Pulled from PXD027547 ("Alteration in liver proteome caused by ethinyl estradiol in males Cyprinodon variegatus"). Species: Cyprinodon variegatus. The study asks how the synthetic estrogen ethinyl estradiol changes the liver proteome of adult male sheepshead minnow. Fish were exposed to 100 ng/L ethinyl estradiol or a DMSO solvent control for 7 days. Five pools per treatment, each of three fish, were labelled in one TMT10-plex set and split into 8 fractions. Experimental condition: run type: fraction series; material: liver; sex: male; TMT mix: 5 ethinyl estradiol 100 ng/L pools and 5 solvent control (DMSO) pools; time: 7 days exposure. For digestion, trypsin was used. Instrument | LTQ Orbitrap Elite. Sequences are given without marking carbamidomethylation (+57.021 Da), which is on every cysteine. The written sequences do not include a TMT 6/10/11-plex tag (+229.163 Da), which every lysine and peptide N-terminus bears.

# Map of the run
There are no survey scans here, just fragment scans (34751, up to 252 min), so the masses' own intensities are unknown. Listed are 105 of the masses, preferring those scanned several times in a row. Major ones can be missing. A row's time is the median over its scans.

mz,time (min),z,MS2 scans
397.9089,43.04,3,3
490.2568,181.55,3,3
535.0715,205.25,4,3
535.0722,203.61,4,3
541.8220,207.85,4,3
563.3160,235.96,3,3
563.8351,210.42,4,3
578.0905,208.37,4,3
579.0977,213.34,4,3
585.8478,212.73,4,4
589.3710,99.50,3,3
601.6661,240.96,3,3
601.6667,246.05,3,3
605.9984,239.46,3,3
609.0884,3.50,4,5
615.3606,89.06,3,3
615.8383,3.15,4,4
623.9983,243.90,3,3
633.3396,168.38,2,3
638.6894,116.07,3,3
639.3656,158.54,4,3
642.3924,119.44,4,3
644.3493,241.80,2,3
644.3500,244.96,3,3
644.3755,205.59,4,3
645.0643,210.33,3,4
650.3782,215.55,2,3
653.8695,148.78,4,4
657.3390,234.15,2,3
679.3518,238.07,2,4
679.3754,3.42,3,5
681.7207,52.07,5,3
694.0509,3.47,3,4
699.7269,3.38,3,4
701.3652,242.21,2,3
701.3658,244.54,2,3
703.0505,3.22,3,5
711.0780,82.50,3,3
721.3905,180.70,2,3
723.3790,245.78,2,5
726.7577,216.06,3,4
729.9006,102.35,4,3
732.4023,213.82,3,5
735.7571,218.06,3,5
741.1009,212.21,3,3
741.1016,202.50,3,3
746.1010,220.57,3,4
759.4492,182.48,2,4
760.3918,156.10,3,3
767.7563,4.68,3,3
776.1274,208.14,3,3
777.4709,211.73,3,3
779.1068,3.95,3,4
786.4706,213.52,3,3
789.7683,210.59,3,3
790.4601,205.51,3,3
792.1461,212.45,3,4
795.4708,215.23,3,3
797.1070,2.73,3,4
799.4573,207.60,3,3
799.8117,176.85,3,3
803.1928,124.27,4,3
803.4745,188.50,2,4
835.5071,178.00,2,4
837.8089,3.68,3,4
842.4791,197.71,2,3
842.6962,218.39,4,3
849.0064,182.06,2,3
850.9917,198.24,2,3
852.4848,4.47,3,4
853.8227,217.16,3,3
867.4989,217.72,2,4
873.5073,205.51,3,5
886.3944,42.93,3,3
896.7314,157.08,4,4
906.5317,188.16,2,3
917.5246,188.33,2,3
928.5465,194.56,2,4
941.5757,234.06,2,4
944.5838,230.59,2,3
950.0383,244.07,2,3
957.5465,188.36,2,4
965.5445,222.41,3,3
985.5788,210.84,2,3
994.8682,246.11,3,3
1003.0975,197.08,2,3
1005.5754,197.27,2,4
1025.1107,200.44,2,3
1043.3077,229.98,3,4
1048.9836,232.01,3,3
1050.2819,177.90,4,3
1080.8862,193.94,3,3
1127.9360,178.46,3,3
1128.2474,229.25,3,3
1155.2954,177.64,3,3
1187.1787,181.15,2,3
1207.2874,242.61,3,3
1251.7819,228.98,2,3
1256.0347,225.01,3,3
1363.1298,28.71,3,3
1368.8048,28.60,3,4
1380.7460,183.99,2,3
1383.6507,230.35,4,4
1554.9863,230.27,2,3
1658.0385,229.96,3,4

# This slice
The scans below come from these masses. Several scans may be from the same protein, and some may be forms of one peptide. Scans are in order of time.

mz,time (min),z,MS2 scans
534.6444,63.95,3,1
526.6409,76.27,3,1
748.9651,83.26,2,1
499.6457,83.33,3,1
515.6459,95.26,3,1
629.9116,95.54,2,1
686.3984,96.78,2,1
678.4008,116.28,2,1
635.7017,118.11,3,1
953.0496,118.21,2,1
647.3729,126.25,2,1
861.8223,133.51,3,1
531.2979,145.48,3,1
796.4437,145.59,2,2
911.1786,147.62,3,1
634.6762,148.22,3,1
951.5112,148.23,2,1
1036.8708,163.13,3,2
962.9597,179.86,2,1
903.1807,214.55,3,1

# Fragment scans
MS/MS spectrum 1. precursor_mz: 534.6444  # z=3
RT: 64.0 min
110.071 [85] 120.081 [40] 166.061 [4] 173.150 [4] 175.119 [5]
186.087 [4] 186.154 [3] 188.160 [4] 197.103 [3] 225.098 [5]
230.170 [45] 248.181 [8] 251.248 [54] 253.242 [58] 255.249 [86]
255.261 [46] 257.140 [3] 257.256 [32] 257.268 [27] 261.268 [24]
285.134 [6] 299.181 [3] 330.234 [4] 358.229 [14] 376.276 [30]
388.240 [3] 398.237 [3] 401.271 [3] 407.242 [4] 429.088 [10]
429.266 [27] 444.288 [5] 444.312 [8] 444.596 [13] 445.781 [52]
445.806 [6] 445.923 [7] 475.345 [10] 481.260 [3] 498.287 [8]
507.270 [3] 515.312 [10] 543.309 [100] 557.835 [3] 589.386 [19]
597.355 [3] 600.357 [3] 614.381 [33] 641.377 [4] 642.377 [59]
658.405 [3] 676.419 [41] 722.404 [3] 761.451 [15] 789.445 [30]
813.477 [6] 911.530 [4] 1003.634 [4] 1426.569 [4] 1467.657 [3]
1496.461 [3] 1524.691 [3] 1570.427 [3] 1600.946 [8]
Sequence: QANVFHSNVK [99%]
From: 5'-nucleotidase (A0A3Q2D611)
Peak assignments:
| m/z | ion |
|---|---|
| 110.071 | H immonium |
| 120.081 | F immonium |
| 186.087 | int AN |
| 197.103 | int HS-CO |
| 225.098 | int HS |
| 230.170 | intact tag |
| 257.140 | int FH-CO |
| 285.134 | int FH |
| 330.234 | a(1) |
| 358.229 | b(1) |
| 376.276 | y(1) |
| 398.237 | y(5)-H2O++ |
| 401.271 | a(2) |
| 407.242 | y(5)++ |
| 429.266 | b(2) |
| 475.345 | y(2) |
| 507.270 | b(7)++ |
| 515.312 | a(3) |
| 543.309 | b(3) |
| 589.386 | y(3) |
| 614.381 | a(4) |
| 642.377 | b(4) |
| 658.405 | y(4)-H2O |
| 676.419 | y(4) |
| 761.451 | a(5) |
| 789.445 | b(5) |
| 813.477 | y(5) |

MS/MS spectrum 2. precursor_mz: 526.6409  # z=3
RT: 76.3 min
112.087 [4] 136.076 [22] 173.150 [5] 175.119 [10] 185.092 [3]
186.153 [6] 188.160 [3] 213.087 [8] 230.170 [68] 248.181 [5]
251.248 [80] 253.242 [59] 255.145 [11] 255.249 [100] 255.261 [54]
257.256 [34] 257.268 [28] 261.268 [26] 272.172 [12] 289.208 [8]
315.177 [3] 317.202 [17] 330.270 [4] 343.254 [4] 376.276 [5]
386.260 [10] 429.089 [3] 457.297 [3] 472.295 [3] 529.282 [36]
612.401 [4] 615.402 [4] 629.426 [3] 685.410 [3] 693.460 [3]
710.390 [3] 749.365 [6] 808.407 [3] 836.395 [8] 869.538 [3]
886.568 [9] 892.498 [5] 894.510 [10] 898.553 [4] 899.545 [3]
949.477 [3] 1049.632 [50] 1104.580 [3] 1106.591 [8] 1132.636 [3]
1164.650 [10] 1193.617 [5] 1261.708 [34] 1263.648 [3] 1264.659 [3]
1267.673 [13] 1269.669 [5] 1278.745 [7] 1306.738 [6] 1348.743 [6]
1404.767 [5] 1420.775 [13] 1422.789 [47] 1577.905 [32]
Sequence: SPDYGSLKPR [99%]
From: Amine oxidase (A0A3Q2ECD6)
Peak assignments:
| m/z | ion |
|---|---|
| 112.087 | R-NH3 immonium |
| 136.076 | Y immonium |
| 175.119 | y(1) |
| 230.170 | intact tag |
| 255.145 | y(2)-NH3 |
| 272.172 | y(2) |
| 289.208 | a(1) |
| 317.202 | b(1) |
| 386.260 | a(2) |
| 529.282 | b(3) |
| 612.401 | y(3)-NH3 |
| 615.402 | int GSLK |
| 629.426 | y(3) |
| 749.365 | b(5) |
| 808.407 | a(6) |
| 836.395 | b(6) |
| 869.538 | y(6)-NH3 |
| 886.568 | y(6) |
| 949.477 | b(7) |
| 1049.632 | y(7) |
| 1164.650 | y(8) |
| 1261.708 | y(9) |
| 1278.745 | a(8) |
| 1306.738 | b(8) |
| 1577.905 | precursor |

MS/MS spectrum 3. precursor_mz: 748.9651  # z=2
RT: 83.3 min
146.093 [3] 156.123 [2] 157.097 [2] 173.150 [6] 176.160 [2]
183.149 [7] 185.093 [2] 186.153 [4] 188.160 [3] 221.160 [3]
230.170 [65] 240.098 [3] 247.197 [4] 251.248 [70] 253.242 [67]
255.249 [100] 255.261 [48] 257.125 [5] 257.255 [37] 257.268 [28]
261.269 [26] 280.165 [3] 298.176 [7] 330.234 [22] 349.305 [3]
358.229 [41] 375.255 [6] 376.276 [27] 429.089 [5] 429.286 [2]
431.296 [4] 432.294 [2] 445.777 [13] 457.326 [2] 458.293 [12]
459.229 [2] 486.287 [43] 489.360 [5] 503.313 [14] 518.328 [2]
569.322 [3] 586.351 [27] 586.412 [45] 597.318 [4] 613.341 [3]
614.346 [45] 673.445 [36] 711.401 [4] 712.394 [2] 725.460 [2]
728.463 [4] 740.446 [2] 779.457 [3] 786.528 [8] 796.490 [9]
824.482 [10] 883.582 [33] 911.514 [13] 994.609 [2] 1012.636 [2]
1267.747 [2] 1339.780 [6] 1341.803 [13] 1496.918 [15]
Sequence: QQQPISPLK [99%]
From: Mitochondrial carnitine/acylcarnitine carrier protein (A0A3Q2CPA1)
Peak assignments:
| m/z | ion |
|---|---|
| 230.170 | intact tag |
| 280.165 | int PIS-H2O |
| 298.176 | int PIS |
| 330.234 | a(1) |
| 358.229 | b(1) |
| 376.276 | y(1) |
| 458.293 | a(2) |
| 486.287 | b(2) |
| 489.360 | y(2) |
| 586.351 | a(3) |
| 586.412 | y(3) |
| 597.318 | b(3)-NH3 |
| 614.346 | b(3) |
| 673.445 | y(4) |
| 711.401 | b(4) |
| 740.446 | precursor-NH3++ |
| 786.528 | y(5) |
| 796.490 | a(5) |
| 824.482 | b(5) |
| 883.582 | y(6) |
| 911.514 | b(6) |
| 994.609 | y(7)-NH3 |
| 1496.918 | precursor |

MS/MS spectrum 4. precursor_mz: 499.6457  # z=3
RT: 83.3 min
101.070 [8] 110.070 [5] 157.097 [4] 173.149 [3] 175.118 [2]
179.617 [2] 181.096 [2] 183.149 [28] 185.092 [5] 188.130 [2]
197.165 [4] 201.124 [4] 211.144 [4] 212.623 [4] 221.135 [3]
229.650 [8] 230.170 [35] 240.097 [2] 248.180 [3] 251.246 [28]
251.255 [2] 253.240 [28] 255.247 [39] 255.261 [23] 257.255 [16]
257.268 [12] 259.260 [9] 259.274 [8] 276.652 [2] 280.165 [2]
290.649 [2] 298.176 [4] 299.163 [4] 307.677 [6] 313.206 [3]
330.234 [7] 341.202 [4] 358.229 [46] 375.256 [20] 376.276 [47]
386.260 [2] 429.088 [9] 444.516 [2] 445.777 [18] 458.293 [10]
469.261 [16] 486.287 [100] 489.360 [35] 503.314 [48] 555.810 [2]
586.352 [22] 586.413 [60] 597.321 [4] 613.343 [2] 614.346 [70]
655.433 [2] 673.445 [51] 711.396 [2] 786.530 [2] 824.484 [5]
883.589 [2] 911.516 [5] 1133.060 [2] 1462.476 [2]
Same neutral mass as scan 3, at another charge and at about the same time. Recurring here: that scan's b(5), b(6), y(1), y(2), y(3), y(4), y(5) and y(6).
Sequence: QQQPISPLK [99%]
From: Mitochondrial carnitine/acylcarnitine carrier protein (A0A3Q2CPA1)
Peak assignments:
| m/z | ion |
|---|---|
| 101.070 | Q immonium |
| 157.097 | int SP-CO |
| 183.149 | int PI-CO |
| 185.092 | int SP |
| 201.124 | int IS |
| 211.144 | int PI |
| 230.170 | intact tag |
| 280.165 | int PIS-H2O |
| 298.176 | int PIS |
| 330.234 | a(1) |
| 358.229 | b(1) |
| 376.276 | y(1) |
| 458.293 | a(2) |
| 469.261 | b(2)-NH3 |
| 486.287 | b(2) |
| 489.360 | y(2) |
| 586.352 | a(3) |
| 586.413 | y(3) |
| 597.321 | b(3)-NH3 |
| 614.346 | b(3) |
| 655.433 | y(4)-H2O |
| 673.445 | y(4) |
| 711.396 | b(4) |
| 786.530 | y(5) |
| 824.484 | b(5) |
| 883.589 | y(6) |
| 911.516 | b(6) |

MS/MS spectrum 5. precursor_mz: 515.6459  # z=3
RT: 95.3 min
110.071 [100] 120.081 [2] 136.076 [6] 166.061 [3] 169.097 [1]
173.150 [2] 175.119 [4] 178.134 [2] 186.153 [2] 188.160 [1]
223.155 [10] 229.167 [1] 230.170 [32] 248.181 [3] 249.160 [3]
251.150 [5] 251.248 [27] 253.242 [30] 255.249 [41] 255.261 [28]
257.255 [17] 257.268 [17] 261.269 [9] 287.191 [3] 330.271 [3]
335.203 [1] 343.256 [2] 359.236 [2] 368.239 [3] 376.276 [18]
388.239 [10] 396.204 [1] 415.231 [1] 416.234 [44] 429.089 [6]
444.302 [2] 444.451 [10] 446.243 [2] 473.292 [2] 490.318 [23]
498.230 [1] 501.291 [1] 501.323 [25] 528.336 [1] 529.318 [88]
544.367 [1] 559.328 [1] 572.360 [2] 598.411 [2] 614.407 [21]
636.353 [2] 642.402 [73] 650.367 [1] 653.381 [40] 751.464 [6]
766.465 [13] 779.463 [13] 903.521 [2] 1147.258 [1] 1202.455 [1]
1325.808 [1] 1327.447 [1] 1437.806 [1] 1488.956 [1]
Sequence: GELIHIYNK [99%]
From: 5'-nucleotidase (A0A3Q2D611)
Peak assignments:
| m/z | ion |
|---|---|
| 110.071 | H immonium |
| 136.076 | Y immonium |
| 223.155 | int IH-CO |
| 230.170 | intact tag |
| 251.150 | int IH |
| 287.191 | b(1) |
| 376.276 | y(1) |
| 388.239 | a(2) |
| 416.234 | b(2) |
| 473.292 | y(2)-NH3 |
| 490.318 | y(2) |
| 501.323 | a(3) |
| 529.318 | b(3) |
| 614.407 | a(4) |
| 636.353 | y(3)-NH3 |
| 642.402 | b(4) |
| 653.381 | y(3) |
| 751.464 | a(5) |
| 766.465 | y(4) |
| 779.463 | b(5) |
| 903.521 | y(5) |

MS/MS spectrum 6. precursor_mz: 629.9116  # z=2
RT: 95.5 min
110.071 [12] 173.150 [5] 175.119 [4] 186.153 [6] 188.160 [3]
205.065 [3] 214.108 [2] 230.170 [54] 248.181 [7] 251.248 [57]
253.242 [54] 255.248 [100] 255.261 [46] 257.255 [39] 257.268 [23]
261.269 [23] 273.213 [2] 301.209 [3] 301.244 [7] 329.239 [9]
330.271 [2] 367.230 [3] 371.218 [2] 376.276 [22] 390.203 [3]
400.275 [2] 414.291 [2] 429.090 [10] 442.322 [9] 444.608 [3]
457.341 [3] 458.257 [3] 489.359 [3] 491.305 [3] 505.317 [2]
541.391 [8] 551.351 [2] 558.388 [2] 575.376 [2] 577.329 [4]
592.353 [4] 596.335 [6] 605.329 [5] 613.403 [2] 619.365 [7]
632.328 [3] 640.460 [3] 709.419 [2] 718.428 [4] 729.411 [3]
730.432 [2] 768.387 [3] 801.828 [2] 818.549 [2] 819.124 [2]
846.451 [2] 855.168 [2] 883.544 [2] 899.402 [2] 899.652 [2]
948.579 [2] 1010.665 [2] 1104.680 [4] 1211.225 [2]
Sequence: VLVVQDK [75%]
From: Nucleoside diphosphate-linked moiety X motif 6 (A0A3Q2DJV1), if the peptide is right
Peak assignments:
| m/z | ion |
|---|---|
| 230.170 | intact tag |
| 301.244 | a(1) |
| 329.239 | b(1) |
| 376.276 | y(1) |
| 442.322 | b(2) |
| 491.305 | y(2) |
| 541.391 | b(3) |
| 619.365 | y(3) |
| 640.460 | b(4) |
| 718.428 | y(4) |
| 883.544 | b(6) |

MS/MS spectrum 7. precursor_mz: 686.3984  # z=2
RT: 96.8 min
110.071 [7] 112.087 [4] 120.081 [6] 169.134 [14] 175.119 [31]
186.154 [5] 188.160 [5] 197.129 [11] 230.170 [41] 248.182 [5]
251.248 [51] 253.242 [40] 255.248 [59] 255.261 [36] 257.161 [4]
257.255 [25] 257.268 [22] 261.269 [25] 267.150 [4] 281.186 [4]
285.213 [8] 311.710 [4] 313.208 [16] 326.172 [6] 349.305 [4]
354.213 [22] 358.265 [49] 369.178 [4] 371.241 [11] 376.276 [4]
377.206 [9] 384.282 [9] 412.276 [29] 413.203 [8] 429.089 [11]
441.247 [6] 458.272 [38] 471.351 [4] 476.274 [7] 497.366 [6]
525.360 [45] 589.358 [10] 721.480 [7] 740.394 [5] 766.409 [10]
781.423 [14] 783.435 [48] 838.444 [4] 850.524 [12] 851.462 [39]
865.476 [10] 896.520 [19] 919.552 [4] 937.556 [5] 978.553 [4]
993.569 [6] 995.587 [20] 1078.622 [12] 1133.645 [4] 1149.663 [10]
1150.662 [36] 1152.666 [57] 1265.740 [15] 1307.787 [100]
Sequence: M(ox)VIPVESPVR [99%]
From: Cytochrome c oxidase subunit 2 (COX2, A0A0N9LUI6)
Peak assignments:
| m/z | ion |
|---|---|
| 112.087 | R-NH3 immonium |
| 175.119 | y(1) |
| 230.170 | intact tag |
| 257.161 | y(2)-NH3 |
| 326.172 | int PVE |
| 354.213 | y(3)-NH3 |
| 371.241 | y(3) |
| 377.206 | b(1) |
| 412.276 | b(2)-CH4SO |
| 413.203 | int PVES |
| 441.247 | y(4)-NH3 |
| 458.272 | y(4) |
| 476.274 | b(2) |
| 525.360 | b(3)-CH4SO |
| 589.358 | b(3) |
| 721.480 | b(5)-CH4SO |
| 766.409 | y(7)-NH3 |
| 783.435 | y(7) |
| 850.524 | b(6)-CH4SO |
| 896.520 | y(8) |
| 937.556 | b(7)-CH4SO |
| 978.553 | y(9)-NH3 |
| 995.587 | y(9) |

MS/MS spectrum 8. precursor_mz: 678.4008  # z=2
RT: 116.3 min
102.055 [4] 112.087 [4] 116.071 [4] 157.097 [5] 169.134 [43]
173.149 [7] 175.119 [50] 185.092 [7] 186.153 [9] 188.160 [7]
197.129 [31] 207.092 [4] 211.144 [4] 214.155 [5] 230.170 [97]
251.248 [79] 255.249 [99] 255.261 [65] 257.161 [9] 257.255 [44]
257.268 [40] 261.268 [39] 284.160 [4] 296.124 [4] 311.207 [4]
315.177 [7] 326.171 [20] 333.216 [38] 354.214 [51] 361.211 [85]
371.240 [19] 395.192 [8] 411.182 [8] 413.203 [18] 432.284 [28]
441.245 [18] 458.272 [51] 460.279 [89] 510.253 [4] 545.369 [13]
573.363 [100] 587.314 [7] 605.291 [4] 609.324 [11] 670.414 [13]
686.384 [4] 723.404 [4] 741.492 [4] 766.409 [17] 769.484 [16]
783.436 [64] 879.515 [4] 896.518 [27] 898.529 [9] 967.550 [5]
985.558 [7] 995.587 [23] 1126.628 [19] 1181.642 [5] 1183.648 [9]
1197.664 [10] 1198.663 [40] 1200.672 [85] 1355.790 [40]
Compared with scan 7, the neutral mass is about 16.00 Da lighter. The peaks in common include scan 7's y(1), y(3), y(4), y(7), y(8) and y(9). Moved by the same mass: that scan's b(1) to 361.211, b(2) to 460.279, b(3) to 573.363.
Sequence: MVIPVESPVR [99%]
From: Cytochrome c oxidase subunit 2 (COX2, A0A0N9LUI6)
Peak assignments:
| m/z | ion |
|---|---|
| 102.055 | E immonium |
| 112.087 | R-NH3 immonium |
| 157.097 | int SP-CO |
| 169.134 | int PV-CO |
| 175.119 | y(1) |
| 185.092 | int SP |
| 197.129 | int PV |
| 211.144 | int IP |
| 230.170 | intact tag |
| 257.161 | y(2)-NH3 |
| 284.160 | int SPV |
| 326.171 | int PVE |
| 333.216 | a(1) |
| 354.214 | y(3)-NH3 |
| 361.211 | b(1) |
| 371.240 | y(3) |
| 413.203 | int PVES |
| 432.284 | a(2) |
| 441.245 | y(4)-NH3 |
| 458.272 | y(4) |
| 460.279 | b(2) |
| 510.253 | int PVESP |
| 545.369 | a(3) |
| 573.363 | b(3) |
| 587.314 | y(5) |
| 609.324 | int PVESPV |
| 670.414 | b(4) |
| 686.384 | y(6) |
| 741.492 | a(5) |
| 766.409 | y(7)-NH3 |
| 769.484 | b(5) |
| 783.436 | y(7) |
| 896.518 | y(8) |
| 898.529 | b(6) |
| 967.550 | b(7)-H2O |
| 985.558 | b(7) |
| 995.587 | y(9) |
| 1355.790 | precursor |

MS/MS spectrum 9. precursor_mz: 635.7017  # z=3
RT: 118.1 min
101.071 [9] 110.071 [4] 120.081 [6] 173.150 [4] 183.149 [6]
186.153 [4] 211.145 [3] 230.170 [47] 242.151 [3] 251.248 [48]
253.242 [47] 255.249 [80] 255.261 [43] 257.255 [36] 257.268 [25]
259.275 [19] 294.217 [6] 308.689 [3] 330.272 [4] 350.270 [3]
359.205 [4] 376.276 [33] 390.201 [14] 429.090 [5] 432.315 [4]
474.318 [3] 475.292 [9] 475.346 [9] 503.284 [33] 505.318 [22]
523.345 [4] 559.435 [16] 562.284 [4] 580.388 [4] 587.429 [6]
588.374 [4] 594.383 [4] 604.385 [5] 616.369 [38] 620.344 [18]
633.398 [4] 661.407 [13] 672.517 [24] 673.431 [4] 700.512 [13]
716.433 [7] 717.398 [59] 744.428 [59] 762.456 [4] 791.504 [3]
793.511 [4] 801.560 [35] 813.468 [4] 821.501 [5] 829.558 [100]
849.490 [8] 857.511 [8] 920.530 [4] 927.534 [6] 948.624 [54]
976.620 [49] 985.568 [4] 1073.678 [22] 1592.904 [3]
Sequence: CLLQIQASTGEVK [99%]
From: Mitochondrial carnitine/acylcarnitine carrier protein (A0A3Q2CPA1)
Peak assignments:
| m/z | ion |
|---|---|
| 101.071 | Q immonium |
| 230.170 | intact tag |
| 376.276 | y(1) |
| 390.201 | b(1) |
| 475.292 | a(2) |
| 475.346 | y(2) |
| 503.284 | b(2) |
| 588.374 | a(3) |
| 604.385 | y(3) |
| 616.369 | b(3) |
| 661.407 | y(4) |
| 716.433 | a(4) |
| 744.428 | b(4) |
| 762.456 | y(5) |
| 849.490 | y(6) |
| 857.511 | b(5) |
| 920.530 | y(7) |
| 985.568 | b(6) |

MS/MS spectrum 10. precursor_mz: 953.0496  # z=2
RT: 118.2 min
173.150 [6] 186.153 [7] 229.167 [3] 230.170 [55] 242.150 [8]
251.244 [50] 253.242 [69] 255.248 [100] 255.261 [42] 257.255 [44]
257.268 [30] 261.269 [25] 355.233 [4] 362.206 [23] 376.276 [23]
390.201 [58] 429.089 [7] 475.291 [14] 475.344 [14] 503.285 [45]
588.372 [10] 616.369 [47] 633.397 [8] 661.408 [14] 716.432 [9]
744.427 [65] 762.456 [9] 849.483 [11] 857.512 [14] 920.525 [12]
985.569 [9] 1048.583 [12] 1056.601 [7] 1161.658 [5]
Same neutral mass as scan 9, at another charge and at about the same time. The peaks in common include that scan's b(5), b(6), y(1), y(2), y(4), y(5), y(6) and y(7).
Sequence: CLLQIQASTGEVK [99%]
From: Mitochondrial carnitine/acylcarnitine carrier protein (A0A3Q2CPA1)
Peak assignments:
| m/z | ion |
|---|---|
| 230.170 | intact tag |
| 242.150 | int LQ |
| 355.233 | int LLQ |
| 362.206 | a(1) |
| 376.276 | y(1) |
| 390.201 | b(1) |
| 475.291 | a(2) |
| 475.344 | y(2) |
| 503.285 | b(2) |
| 588.372 | a(3) |
| 616.369 | b(3) |
| 661.408 | y(4) |
| 716.432 | a(4) |
| 744.427 | b(4) |
| 762.456 | y(5) |
| 849.483 | y(6) |
| 857.512 | b(5) |
| 920.525 | y(7) |
| 985.569 | b(6) |
| 1048.583 | y(8) |
| 1056.601 | b(7) |
| 1161.658 | y(9) |

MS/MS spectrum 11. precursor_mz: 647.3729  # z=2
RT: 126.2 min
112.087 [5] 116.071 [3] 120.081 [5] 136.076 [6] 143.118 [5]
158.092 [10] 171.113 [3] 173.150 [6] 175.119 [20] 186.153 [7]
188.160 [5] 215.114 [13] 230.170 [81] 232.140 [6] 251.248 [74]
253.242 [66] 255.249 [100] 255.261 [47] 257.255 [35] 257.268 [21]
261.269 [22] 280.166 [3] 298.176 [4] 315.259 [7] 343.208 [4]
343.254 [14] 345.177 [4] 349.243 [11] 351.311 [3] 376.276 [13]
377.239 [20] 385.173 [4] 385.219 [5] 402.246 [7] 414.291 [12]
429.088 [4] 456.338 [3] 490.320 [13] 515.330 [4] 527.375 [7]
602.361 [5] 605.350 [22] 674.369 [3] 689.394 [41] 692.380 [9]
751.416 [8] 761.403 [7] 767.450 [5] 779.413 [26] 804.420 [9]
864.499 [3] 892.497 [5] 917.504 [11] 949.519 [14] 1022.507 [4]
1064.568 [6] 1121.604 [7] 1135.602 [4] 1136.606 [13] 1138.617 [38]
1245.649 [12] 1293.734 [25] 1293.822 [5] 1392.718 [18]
Sequence: FLDSSIGIGR [99%]
From: Amine oxidase (A0A3Q2ECD6)
Peak assignments:
| m/z | ion |
|---|---|
| 112.087 | R-NH3 immonium |
| 120.081 | F immonium |
| 158.092 | y(1)-NH3 |
| 175.119 | y(1) |
| 215.114 | y(2)-NH3 |
| 230.170 | intact tag |
| 232.140 | y(2) |
| 345.177 | int SSIG |
| 349.243 | a(1) |
| 377.239 | b(1) |
| 385.219 | y(4)-NH3 |
| 402.246 | y(4) |
| 490.320 | b(2) |
| 515.330 | y(5) |
| 602.361 | y(6) |
| 605.350 | b(3) |
| 674.369 | b(4)-H2O |
| 689.394 | y(7) |
| 692.380 | b(4) |
| 751.416 | a(5) |
| 761.403 | b(5)-H2O |
| 779.413 | b(5) |
| 804.420 | y(8) |
| 864.499 | a(6) |
| 892.497 | b(6) |
| 917.504 | y(9) |
| 949.519 | b(7) |
| 1293.734 | precursor |

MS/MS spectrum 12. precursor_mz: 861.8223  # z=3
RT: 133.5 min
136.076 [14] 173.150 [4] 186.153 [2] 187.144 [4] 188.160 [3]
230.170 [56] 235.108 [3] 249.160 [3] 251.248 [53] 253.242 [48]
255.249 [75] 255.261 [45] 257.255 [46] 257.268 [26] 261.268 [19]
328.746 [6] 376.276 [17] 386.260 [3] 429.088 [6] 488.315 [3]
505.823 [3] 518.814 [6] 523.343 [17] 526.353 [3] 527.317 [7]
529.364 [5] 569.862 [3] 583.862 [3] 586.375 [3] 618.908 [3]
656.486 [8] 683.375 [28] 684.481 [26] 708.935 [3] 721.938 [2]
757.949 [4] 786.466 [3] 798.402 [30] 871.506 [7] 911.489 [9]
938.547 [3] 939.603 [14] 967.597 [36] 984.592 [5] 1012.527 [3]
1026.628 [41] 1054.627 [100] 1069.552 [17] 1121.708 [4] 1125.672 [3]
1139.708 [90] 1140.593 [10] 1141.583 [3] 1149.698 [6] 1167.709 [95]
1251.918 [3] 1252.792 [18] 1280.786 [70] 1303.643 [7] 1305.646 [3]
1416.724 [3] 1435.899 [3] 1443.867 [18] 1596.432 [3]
Sequence: PKPGESLLYAGTIDCFK [99%]
From: Mitochondrial carnitine/acylcarnitine carrier protein (A0A3Q2CPA1)
Peak assignments:
| m/z | ion |
|---|---|
| 136.076 | Y immonium |
| 230.170 | intact tag |
| 235.108 | int YA |
| 376.276 | y(1) |
| 518.814 | b(6)-H2O++ |
| 523.343 | y(2) |
| 656.486 | a(2) |
| 683.375 | y(3) |
| 684.481 | b(2) |
| 757.949 | b(10)++ |
| 786.466 | b(11)++ |
| 798.402 | y(4) |
| 911.489 | y(5) |
| 939.603 | a(5) |
| 967.597 | b(5) |
| 1012.527 | y(6) |
| 1026.628 | a(6) |
| 1054.627 | b(6) |
| 1069.552 | y(7) |
| 1140.593 | y(8) |
| 1149.698 | b(7)-H2O |
| 1167.709 | b(7) |
| 1280.786 | b(8) |
| 1303.643 | y(9) |
| 1416.724 | y(10) |
| 1443.867 | b(9) |

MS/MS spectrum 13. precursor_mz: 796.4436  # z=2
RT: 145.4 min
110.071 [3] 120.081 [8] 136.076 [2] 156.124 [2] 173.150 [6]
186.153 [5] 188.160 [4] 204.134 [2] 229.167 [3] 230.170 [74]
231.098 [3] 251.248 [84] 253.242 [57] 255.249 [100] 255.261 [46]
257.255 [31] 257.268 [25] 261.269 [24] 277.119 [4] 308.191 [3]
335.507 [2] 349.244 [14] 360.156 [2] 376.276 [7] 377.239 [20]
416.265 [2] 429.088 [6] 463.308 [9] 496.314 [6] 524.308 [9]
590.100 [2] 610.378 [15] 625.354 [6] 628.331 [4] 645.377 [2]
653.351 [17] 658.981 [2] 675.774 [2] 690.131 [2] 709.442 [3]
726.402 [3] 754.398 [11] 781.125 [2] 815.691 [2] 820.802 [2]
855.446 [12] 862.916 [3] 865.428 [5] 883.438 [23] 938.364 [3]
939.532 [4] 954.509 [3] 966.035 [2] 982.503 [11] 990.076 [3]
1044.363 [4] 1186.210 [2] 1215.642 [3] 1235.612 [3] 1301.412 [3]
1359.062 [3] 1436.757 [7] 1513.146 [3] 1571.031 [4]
Sequence: FFETEVFSK [99%]
From: Amine oxidase (A0A3Q2ECD6)
Peak assignments:
| m/z | ion |
|---|---|
| 120.081 | F immonium |
| 230.170 | intact tag |
| 349.244 | a(1) |
| 376.276 | y(1) |
| 377.239 | b(1) |
| 463.308 | y(2) |
| 496.314 | a(2) |
| 524.308 | b(2) |
| 610.378 | y(3) |
| 625.354 | a(3) |
| 653.351 | b(3) |
| 709.442 | y(4) |
| 726.402 | a(4) |
| 754.398 | b(4) |
| 855.446 | a(5) |
| 865.428 | b(5)-H2O |
| 883.438 | b(5) |
| 939.532 | y(6) |
| 954.509 | a(6) |
| 982.503 | b(6) |
| 1215.642 | y(8) |

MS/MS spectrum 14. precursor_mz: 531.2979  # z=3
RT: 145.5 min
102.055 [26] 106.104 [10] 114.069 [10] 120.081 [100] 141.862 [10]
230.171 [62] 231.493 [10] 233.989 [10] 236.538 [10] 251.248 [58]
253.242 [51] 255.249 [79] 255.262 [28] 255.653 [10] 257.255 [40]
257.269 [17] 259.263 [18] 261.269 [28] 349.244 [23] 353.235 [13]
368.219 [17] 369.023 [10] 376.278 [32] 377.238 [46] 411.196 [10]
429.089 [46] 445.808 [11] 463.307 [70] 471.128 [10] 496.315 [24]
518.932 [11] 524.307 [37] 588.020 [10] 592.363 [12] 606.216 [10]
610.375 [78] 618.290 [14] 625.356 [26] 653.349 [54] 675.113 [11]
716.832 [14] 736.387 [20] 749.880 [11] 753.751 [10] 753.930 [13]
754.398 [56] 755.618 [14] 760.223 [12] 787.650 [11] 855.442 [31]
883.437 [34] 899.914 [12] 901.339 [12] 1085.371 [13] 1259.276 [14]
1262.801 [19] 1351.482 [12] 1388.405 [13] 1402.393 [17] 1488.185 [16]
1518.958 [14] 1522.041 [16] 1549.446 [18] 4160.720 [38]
The same neutral mass as scan 13, at another charge and at about the same time. The peaks in common include scan 13's b(1), b(2), b(3), b(4), b(5), y(1), y(2) and y(3).
Sequence: FFETEVFSK [99%]
From: Amine oxidase (A0A3Q2ECD6)
Peak assignments:
| m/z | ion |
|---|---|
| 102.055 | E immonium |
| 120.081 | F immonium |
| 230.171 | intact tag |
| 349.244 | a(1) |
| 376.278 | y(1) |
| 377.238 | b(1) |
| 463.307 | y(2) |
| 496.315 | a(2) |
| 524.307 | b(2) |
| 592.363 | y(3)-H2O |
| 610.375 | y(3) |
| 625.356 | a(3) |
| 653.349 | b(3) |
| 736.387 | b(4)-H2O |
| 754.398 | b(4) |
| 855.442 | a(5) |
| 883.437 | b(5) |

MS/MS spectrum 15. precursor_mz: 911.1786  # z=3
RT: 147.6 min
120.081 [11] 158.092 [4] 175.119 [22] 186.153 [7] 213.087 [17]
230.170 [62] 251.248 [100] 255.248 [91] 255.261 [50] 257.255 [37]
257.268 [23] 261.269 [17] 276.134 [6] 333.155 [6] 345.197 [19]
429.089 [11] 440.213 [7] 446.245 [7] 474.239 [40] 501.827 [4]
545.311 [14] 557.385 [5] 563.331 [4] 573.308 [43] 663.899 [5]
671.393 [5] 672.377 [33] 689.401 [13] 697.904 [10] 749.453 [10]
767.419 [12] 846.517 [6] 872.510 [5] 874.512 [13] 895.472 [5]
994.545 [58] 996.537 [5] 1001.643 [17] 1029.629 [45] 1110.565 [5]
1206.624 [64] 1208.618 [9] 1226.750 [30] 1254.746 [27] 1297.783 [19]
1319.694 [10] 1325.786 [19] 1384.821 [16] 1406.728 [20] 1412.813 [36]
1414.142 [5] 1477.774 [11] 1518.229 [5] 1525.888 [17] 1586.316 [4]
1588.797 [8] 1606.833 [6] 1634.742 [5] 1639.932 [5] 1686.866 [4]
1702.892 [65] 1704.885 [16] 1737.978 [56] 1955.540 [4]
Sequence: DEVVKPQASLPDVQGFQFLR [99%]
From: Zgc:110239 (A0A3Q2C7M5)
Peak assignments:
| m/z | ion |
|---|---|
| 120.081 | F immonium |
| 158.092 | y(1)-NH3 |
| 175.119 | y(1) |
| 213.087 | int PD |
| 230.170 | intact tag |
| 276.134 | int FQ |
| 333.155 | int QGF |
| 345.197 | b(1) |
| 440.213 | int PDVQ |
| 446.245 | a(2) |
| 474.239 | b(2) |
| 545.311 | a(3) |
| 563.331 | y(4) |
| 573.308 | b(3) |
| 672.377 | b(4) |
| 697.904 | b(9)-H2O++ |
| 767.419 | y(6) |
| 895.472 | y(7) |
| 994.545 | y(8) |
| 1001.643 | a(5) |
| 1029.629 | b(5) |
| 1206.624 | y(10) |
| 1226.750 | a(7) |
| 1254.746 | b(7) |
| 1297.783 | a(8) |
| 1319.694 | y(11) |
| 1325.786 | b(8) |
| 1384.821 | a(9) |
| 1406.728 | y(12) |
| 1412.813 | b(9) |
| 1477.774 | y(13) |
| 1525.888 | b(10) |
| 1588.797 | y(14)-NH3 |
| 1702.892 | y(15) |
| 1737.978 | b(12) |

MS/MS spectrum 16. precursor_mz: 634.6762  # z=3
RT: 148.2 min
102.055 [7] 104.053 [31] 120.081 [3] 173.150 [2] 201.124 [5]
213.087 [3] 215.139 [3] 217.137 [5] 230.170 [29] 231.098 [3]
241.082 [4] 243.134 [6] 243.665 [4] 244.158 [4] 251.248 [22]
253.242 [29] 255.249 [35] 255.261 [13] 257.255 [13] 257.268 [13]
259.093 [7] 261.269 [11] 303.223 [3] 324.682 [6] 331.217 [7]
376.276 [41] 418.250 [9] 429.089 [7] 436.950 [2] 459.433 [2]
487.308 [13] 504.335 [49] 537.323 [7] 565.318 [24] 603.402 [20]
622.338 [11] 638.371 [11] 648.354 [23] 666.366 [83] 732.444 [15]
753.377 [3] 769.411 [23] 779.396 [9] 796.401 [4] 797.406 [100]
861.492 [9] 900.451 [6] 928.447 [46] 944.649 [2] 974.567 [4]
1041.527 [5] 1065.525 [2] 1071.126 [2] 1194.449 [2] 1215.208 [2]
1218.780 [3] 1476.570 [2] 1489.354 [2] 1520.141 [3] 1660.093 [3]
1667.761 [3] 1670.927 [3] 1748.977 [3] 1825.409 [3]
Sequence: TSFTMMIEEVQK [99%]
From: Isochorismatase domain containing 2 (A0A3Q2FC95)
Peak assignments:
| m/z | ion |
|---|---|
| 102.055 | E immonium |
| 104.053 | M immonium |
| 120.081 | F immonium |
| 215.139 | int IE-CO |
| 230.170 | intact tag |
| 231.098 | int EE-CO |
| 241.082 | int EE-H2O |
| 243.134 | int IE |
| 244.158 | y(2)-NH3++ |
| 259.093 | int EE |
| 303.223 | a(1) |
| 331.217 | b(1) |
| 376.276 | y(1) |
| 418.250 | b(2) |
| 487.308 | y(2)-NH3 |
| 504.335 | y(2) |
| 537.323 | a(3) |
| 565.318 | b(3) |
| 603.402 | y(3) |
| 638.371 | a(4) |
| 648.354 | b(4)-H2O |
| 666.366 | b(4) |
| 732.444 | y(4) |
| 769.411 | a(5) |
| 779.396 | b(5)-H2O |
| 797.406 | b(5) |
| 861.492 | y(5) |
| 900.451 | a(6) |
| 928.447 | b(6) |
| 974.567 | y(6) |
| 1041.527 | b(7) |

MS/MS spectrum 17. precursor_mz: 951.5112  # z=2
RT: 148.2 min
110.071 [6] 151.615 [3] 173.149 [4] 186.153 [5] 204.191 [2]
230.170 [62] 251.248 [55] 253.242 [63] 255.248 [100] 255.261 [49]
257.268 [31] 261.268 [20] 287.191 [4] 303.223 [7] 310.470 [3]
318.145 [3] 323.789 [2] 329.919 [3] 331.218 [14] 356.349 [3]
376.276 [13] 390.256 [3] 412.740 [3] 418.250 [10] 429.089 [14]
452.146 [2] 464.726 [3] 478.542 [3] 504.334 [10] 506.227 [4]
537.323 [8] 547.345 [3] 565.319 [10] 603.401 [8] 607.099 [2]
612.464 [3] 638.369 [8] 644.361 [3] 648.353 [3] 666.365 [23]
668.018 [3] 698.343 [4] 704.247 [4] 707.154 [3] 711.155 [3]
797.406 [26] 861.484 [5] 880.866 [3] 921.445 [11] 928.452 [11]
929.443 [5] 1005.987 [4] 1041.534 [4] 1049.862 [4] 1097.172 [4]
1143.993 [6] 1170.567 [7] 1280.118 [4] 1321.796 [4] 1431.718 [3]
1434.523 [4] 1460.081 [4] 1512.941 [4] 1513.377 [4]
Same neutral mass as scan 16, at another charge and at about the same time. Recurring here: that scan's b(4), b(5), b(6), b(7), y(1), y(2), y(3) and y(5).
Sequence: TSFTMMIEEVQK [99%]
From: Isochorismatase domain containing 2 (A0A3Q2FC95)
Peak assignments:
| m/z | ion |
|---|---|
| 230.170 | intact tag |
| 303.223 | a(1) |
| 331.218 | b(1) |
| 376.276 | y(1) |
| 390.256 | a(2) |
| 418.250 | b(2) |
| 504.334 | y(2) |
| 537.323 | a(3) |
| 565.319 | b(3) |
| 603.401 | y(3) |
| 638.369 | a(4) |
| 648.353 | b(4)-H2O |
| 666.365 | b(4) |
| 797.406 | b(5) |
| 861.484 | y(5) |
| 928.452 | b(6) |
| 1041.534 | b(7) |
| 1170.567 | b(8) |

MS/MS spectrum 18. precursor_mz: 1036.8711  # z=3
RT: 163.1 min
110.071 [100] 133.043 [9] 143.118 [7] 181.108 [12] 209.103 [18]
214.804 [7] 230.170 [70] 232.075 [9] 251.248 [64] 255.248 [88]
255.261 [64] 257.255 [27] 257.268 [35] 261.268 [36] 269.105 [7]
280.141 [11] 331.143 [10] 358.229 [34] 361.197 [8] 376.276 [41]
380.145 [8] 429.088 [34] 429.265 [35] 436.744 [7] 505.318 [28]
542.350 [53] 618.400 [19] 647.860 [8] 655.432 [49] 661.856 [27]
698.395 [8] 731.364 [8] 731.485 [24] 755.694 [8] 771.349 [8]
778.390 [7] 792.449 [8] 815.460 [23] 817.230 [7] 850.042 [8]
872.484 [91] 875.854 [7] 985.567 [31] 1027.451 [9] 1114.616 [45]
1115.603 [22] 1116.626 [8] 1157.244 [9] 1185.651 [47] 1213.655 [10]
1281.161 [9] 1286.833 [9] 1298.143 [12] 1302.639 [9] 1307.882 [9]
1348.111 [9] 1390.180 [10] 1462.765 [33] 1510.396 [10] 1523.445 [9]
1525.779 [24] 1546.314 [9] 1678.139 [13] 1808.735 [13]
Sequence: QAILCGIEAHACIACTTYDLLEK [99%]
From: Isochorismatase domain containing 2 (A0A3Q2FC95)
Peak assignments:
| m/z | ion |
|---|---|
| 110.071 | H immonium |
| 133.043 | C(cam) immonium |
| 181.108 | int AH-CO |
| 209.103 | int AH |
| 230.170 | intact tag |
| 232.075 | int AC |
| 280.141 | int AHA |
| 331.143 | int LCG |
| 358.229 | b(1) |
| 376.276 | y(1) |
| 380.145 | int TYD |
| 429.265 | b(2) |
| 505.318 | y(2) |
| 542.350 | b(3) |
| 618.400 | y(3) |
| 655.432 | b(4) |
| 661.856 | b(10)++ |
| 731.485 | y(4) |
| 815.460 | b(5) |
| 872.484 | b(6) |
| 985.567 | b(7) |
| 1114.616 | b(8) |
| 1185.651 | b(9) |
| 1302.639 | b(21)++ |

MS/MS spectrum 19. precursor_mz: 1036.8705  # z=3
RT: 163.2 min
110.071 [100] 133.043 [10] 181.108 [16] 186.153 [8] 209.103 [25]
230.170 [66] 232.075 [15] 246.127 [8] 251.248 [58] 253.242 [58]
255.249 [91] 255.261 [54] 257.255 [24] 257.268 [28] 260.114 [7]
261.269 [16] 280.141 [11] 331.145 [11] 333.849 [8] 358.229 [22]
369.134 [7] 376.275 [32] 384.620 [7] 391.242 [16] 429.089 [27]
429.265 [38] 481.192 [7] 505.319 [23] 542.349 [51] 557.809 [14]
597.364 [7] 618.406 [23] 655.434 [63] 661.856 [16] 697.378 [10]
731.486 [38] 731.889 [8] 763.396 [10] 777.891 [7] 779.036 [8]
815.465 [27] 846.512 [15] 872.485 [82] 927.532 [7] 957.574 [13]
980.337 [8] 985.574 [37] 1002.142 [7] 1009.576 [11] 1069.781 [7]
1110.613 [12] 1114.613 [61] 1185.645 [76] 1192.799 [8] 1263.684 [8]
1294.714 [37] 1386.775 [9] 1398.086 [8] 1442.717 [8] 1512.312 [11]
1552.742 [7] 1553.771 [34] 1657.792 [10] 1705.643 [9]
Same precursor as scan 18 and at about the same time. The peaks in common include that scan's b(7), b(8), b(9), b(10)++, y(1), y(2), y(3) and y(4).
Sequence: QAILCGIEAHACIACTTYDLLEK [99%]
From: Isochorismatase domain containing 2 (A0A3Q2FC95)
Peak assignments:
| m/z | ion |
|---|---|
| 110.071 | H immonium |
| 133.043 | C(cam) immonium |
| 181.108 | int AH-CO |
| 209.103 | int AH |
| 230.170 | intact tag |
| 232.075 | int AC |
| 280.141 | int AHA |
| 331.145 | int LCG |
| 358.229 | b(1) |
| 369.134 | int HAC |
| 376.275 | y(1) |
| 429.265 | b(2) |
| 481.192 | int TTYD |
| 505.319 | y(2) |
| 542.349 | b(3) |
| 618.406 | y(3) |
| 655.434 | b(4) |
| 661.856 | b(10)++ |
| 697.378 | b(11)++ |
| 731.486 | y(4) |
| 815.465 | b(5) |
| 846.512 | y(5) |
| 872.485 | b(6) |
| 957.574 | a(7) |
| 985.574 | b(7) |
| 1009.576 | y(6) |
| 1110.613 | y(7) |
| 1114.613 | b(8) |
| 1185.645 | b(9) |
| 1553.771 | b(12) |

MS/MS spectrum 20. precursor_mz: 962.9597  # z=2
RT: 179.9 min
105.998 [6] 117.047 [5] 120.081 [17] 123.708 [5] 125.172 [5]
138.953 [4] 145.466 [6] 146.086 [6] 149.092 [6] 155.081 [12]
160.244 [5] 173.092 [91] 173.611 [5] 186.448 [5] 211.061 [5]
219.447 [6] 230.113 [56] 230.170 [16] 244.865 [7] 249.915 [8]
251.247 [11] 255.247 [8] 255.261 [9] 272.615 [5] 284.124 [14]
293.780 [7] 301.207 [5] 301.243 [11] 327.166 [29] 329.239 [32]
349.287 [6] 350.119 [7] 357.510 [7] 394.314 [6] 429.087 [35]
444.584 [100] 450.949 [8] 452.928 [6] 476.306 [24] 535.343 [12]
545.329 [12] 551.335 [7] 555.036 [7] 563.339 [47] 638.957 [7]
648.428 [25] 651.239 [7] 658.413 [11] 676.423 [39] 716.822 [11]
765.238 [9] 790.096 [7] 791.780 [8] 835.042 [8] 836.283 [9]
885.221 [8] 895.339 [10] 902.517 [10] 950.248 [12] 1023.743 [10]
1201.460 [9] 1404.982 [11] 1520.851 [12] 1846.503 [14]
Sequence: VFSLPEGMSCGGFPGPG [99%]
From: Zgc:110239 (A0A3Q2C7M5)
Peak assignments:
| m/z | ion |
|---|---|
| 120.081 | F immonium |
| 155.081 | y(2)-H2O |
| 173.092 | y(2) |
| 230.113 | y(3) |
| 230.170 | intact tag |
| 284.124 | int PEG |
| 301.243 | a(1) |
| 327.166 | y(4) |
| 329.239 | b(1) |
| 476.306 | b(2) |
| 535.343 | a(3) |
| 545.329 | b(3)-H2O |
| 563.339 | b(3) |
| 648.428 | a(4) |
| 658.413 | b(4)-H2O |
| 676.423 | b(4) |
| 902.517 | b(6) |

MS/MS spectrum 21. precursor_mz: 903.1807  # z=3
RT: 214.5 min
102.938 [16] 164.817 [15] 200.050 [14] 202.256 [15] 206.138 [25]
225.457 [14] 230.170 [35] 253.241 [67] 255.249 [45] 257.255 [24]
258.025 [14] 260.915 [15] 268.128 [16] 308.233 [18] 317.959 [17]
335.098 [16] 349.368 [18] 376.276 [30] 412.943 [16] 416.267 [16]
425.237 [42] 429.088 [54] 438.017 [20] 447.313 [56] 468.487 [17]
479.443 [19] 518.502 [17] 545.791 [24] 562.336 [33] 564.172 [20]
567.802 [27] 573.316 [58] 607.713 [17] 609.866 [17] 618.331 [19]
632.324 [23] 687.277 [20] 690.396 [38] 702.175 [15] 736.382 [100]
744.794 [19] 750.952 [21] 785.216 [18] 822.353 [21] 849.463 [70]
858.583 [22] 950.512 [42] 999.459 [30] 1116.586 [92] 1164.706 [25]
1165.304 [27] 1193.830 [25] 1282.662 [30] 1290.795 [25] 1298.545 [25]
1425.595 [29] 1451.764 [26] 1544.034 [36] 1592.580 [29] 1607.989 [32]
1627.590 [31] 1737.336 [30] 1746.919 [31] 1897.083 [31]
Sequence: QSGAYLTTTEAVLLQLVQDAK [90%]
From: Isochorismatase domain containing 2 (A0A3Q2FC95)
Peak assignments:
| m/z | ion |
|---|---|
| 230.170 | intact tag |
| 376.276 | y(1) |
| 447.313 | y(2) |
| 562.336 | y(3) |
| 573.316 | b(4) |
| 690.396 | y(4) |
| 736.382 | b(5) |
| 849.463 | b(6) |
| 950.512 | b(7) |
| 1451.764 | b(12) |

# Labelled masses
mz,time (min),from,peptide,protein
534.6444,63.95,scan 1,QANVFHSNVK,5'-nucleotidase (A0A3Q2D611)
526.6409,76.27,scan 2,SPDYGSLKPR,Amine oxidase (A0A3Q2ECD6)
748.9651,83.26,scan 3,QQQPISPLK,Mitochondrial carnitine/acylcarnitine carrier protein (A0A3Q2CPA1)
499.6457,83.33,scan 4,QQQPISPLK,Mitochondrial carnitine/acylcarnitine carrier protein (A0A3Q2CPA1)
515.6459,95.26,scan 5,GELIHIYNK,5'-nucleotidase (A0A3Q2D611)
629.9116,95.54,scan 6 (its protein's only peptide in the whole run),VLVVQDK (uncertain),"Nucleoside diphosphate-linked moiety X motif 6 (A0A3Q2DJV1), if the peptide is right (rests on one peptide)"
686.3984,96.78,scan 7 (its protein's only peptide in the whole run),M(ox)VIPVESPVR,COX2 (rests on one peptide)
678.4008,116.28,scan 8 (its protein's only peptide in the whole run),MVIPVESPVR,COX2 (rests on one peptide)
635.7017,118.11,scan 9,CLLQIQASTGEVK,Mitochondrial carnitine/acylcarnitine carrier protein (A0A3Q2CPA1)
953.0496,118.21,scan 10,CLLQIQASTGEVK,Mitochondrial carnitine/acylcarnitine carrier protein (A0A3Q2CPA1)
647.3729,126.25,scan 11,FLDSSIGIGR,Amine oxidase (A0A3Q2ECD6)
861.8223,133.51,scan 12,PKPGESLLYAGTIDCFK,Mitochondrial carnitine/acylcarnitine carrier protein (A0A3Q2CPA1)
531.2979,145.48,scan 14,FFETEVFSK,Amine oxidase (A0A3Q2ECD6)
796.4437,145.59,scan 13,FFETEVFSK,Amine oxidase (A0A3Q2ECD6)
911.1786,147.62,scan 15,DEVVKPQASLPDVQGFQFLR,Zgc:110239 (A0A3Q2C7M5)
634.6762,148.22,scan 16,TSFTMMIEEVQK,Isochorismatase domain containing 2 (A0A3Q2FC95)
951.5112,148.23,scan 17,TSFTMMIEEVQK,Isochorismatase domain containing 2 (A0A3Q2FC95)
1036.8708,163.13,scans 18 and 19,QAILCGIEAHACIACTTYDLLEK,Isochorismatase domain containing 2 (A0A3Q2FC95)
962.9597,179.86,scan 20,VFSLPEGMSCGGFPGPG,Zgc:110239 (A0A3Q2C7M5)
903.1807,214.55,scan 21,QSGAYLTTTEAVLLQLVQDAK,Isochorismatase domain containing 2 (A0A3Q2FC95)

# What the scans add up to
- Scans 1 and 5: 2 peptides of 5'-nucleotidase (A0A3Q2D611). These scans cover residues 169-178 and 197-205 of its 292 residues.
- Scans 2, 11, 13 and 14: 3 peptides of Amine oxidase (A0A3Q2ECD6). These scans cover residues 178-186, 287-296 and 375-384 of its 620 residues.
- Scans 3, 4, 9, 10 and 12: 3 peptides of Mitochondrial carnitine/acylcarnitine carrier protein (A0A3Q2CPA1). These scans cover residues 4-12, 44-60 and 136-148 of its 301 residues.
- Scans 15 and 20: 2 peptides of Zgc:110239 (A0A3Q2C7M5). These scans cover residues 108-127 and 206-222 of its 551 residues.
- Scans 16, 17, 18, 19 and 21: 3 peptides of Isochorismatase domain containing 2 (A0A3Q2FC95). These scans cover residues 61-72, 82-104 and 132-152 of its 179 residues.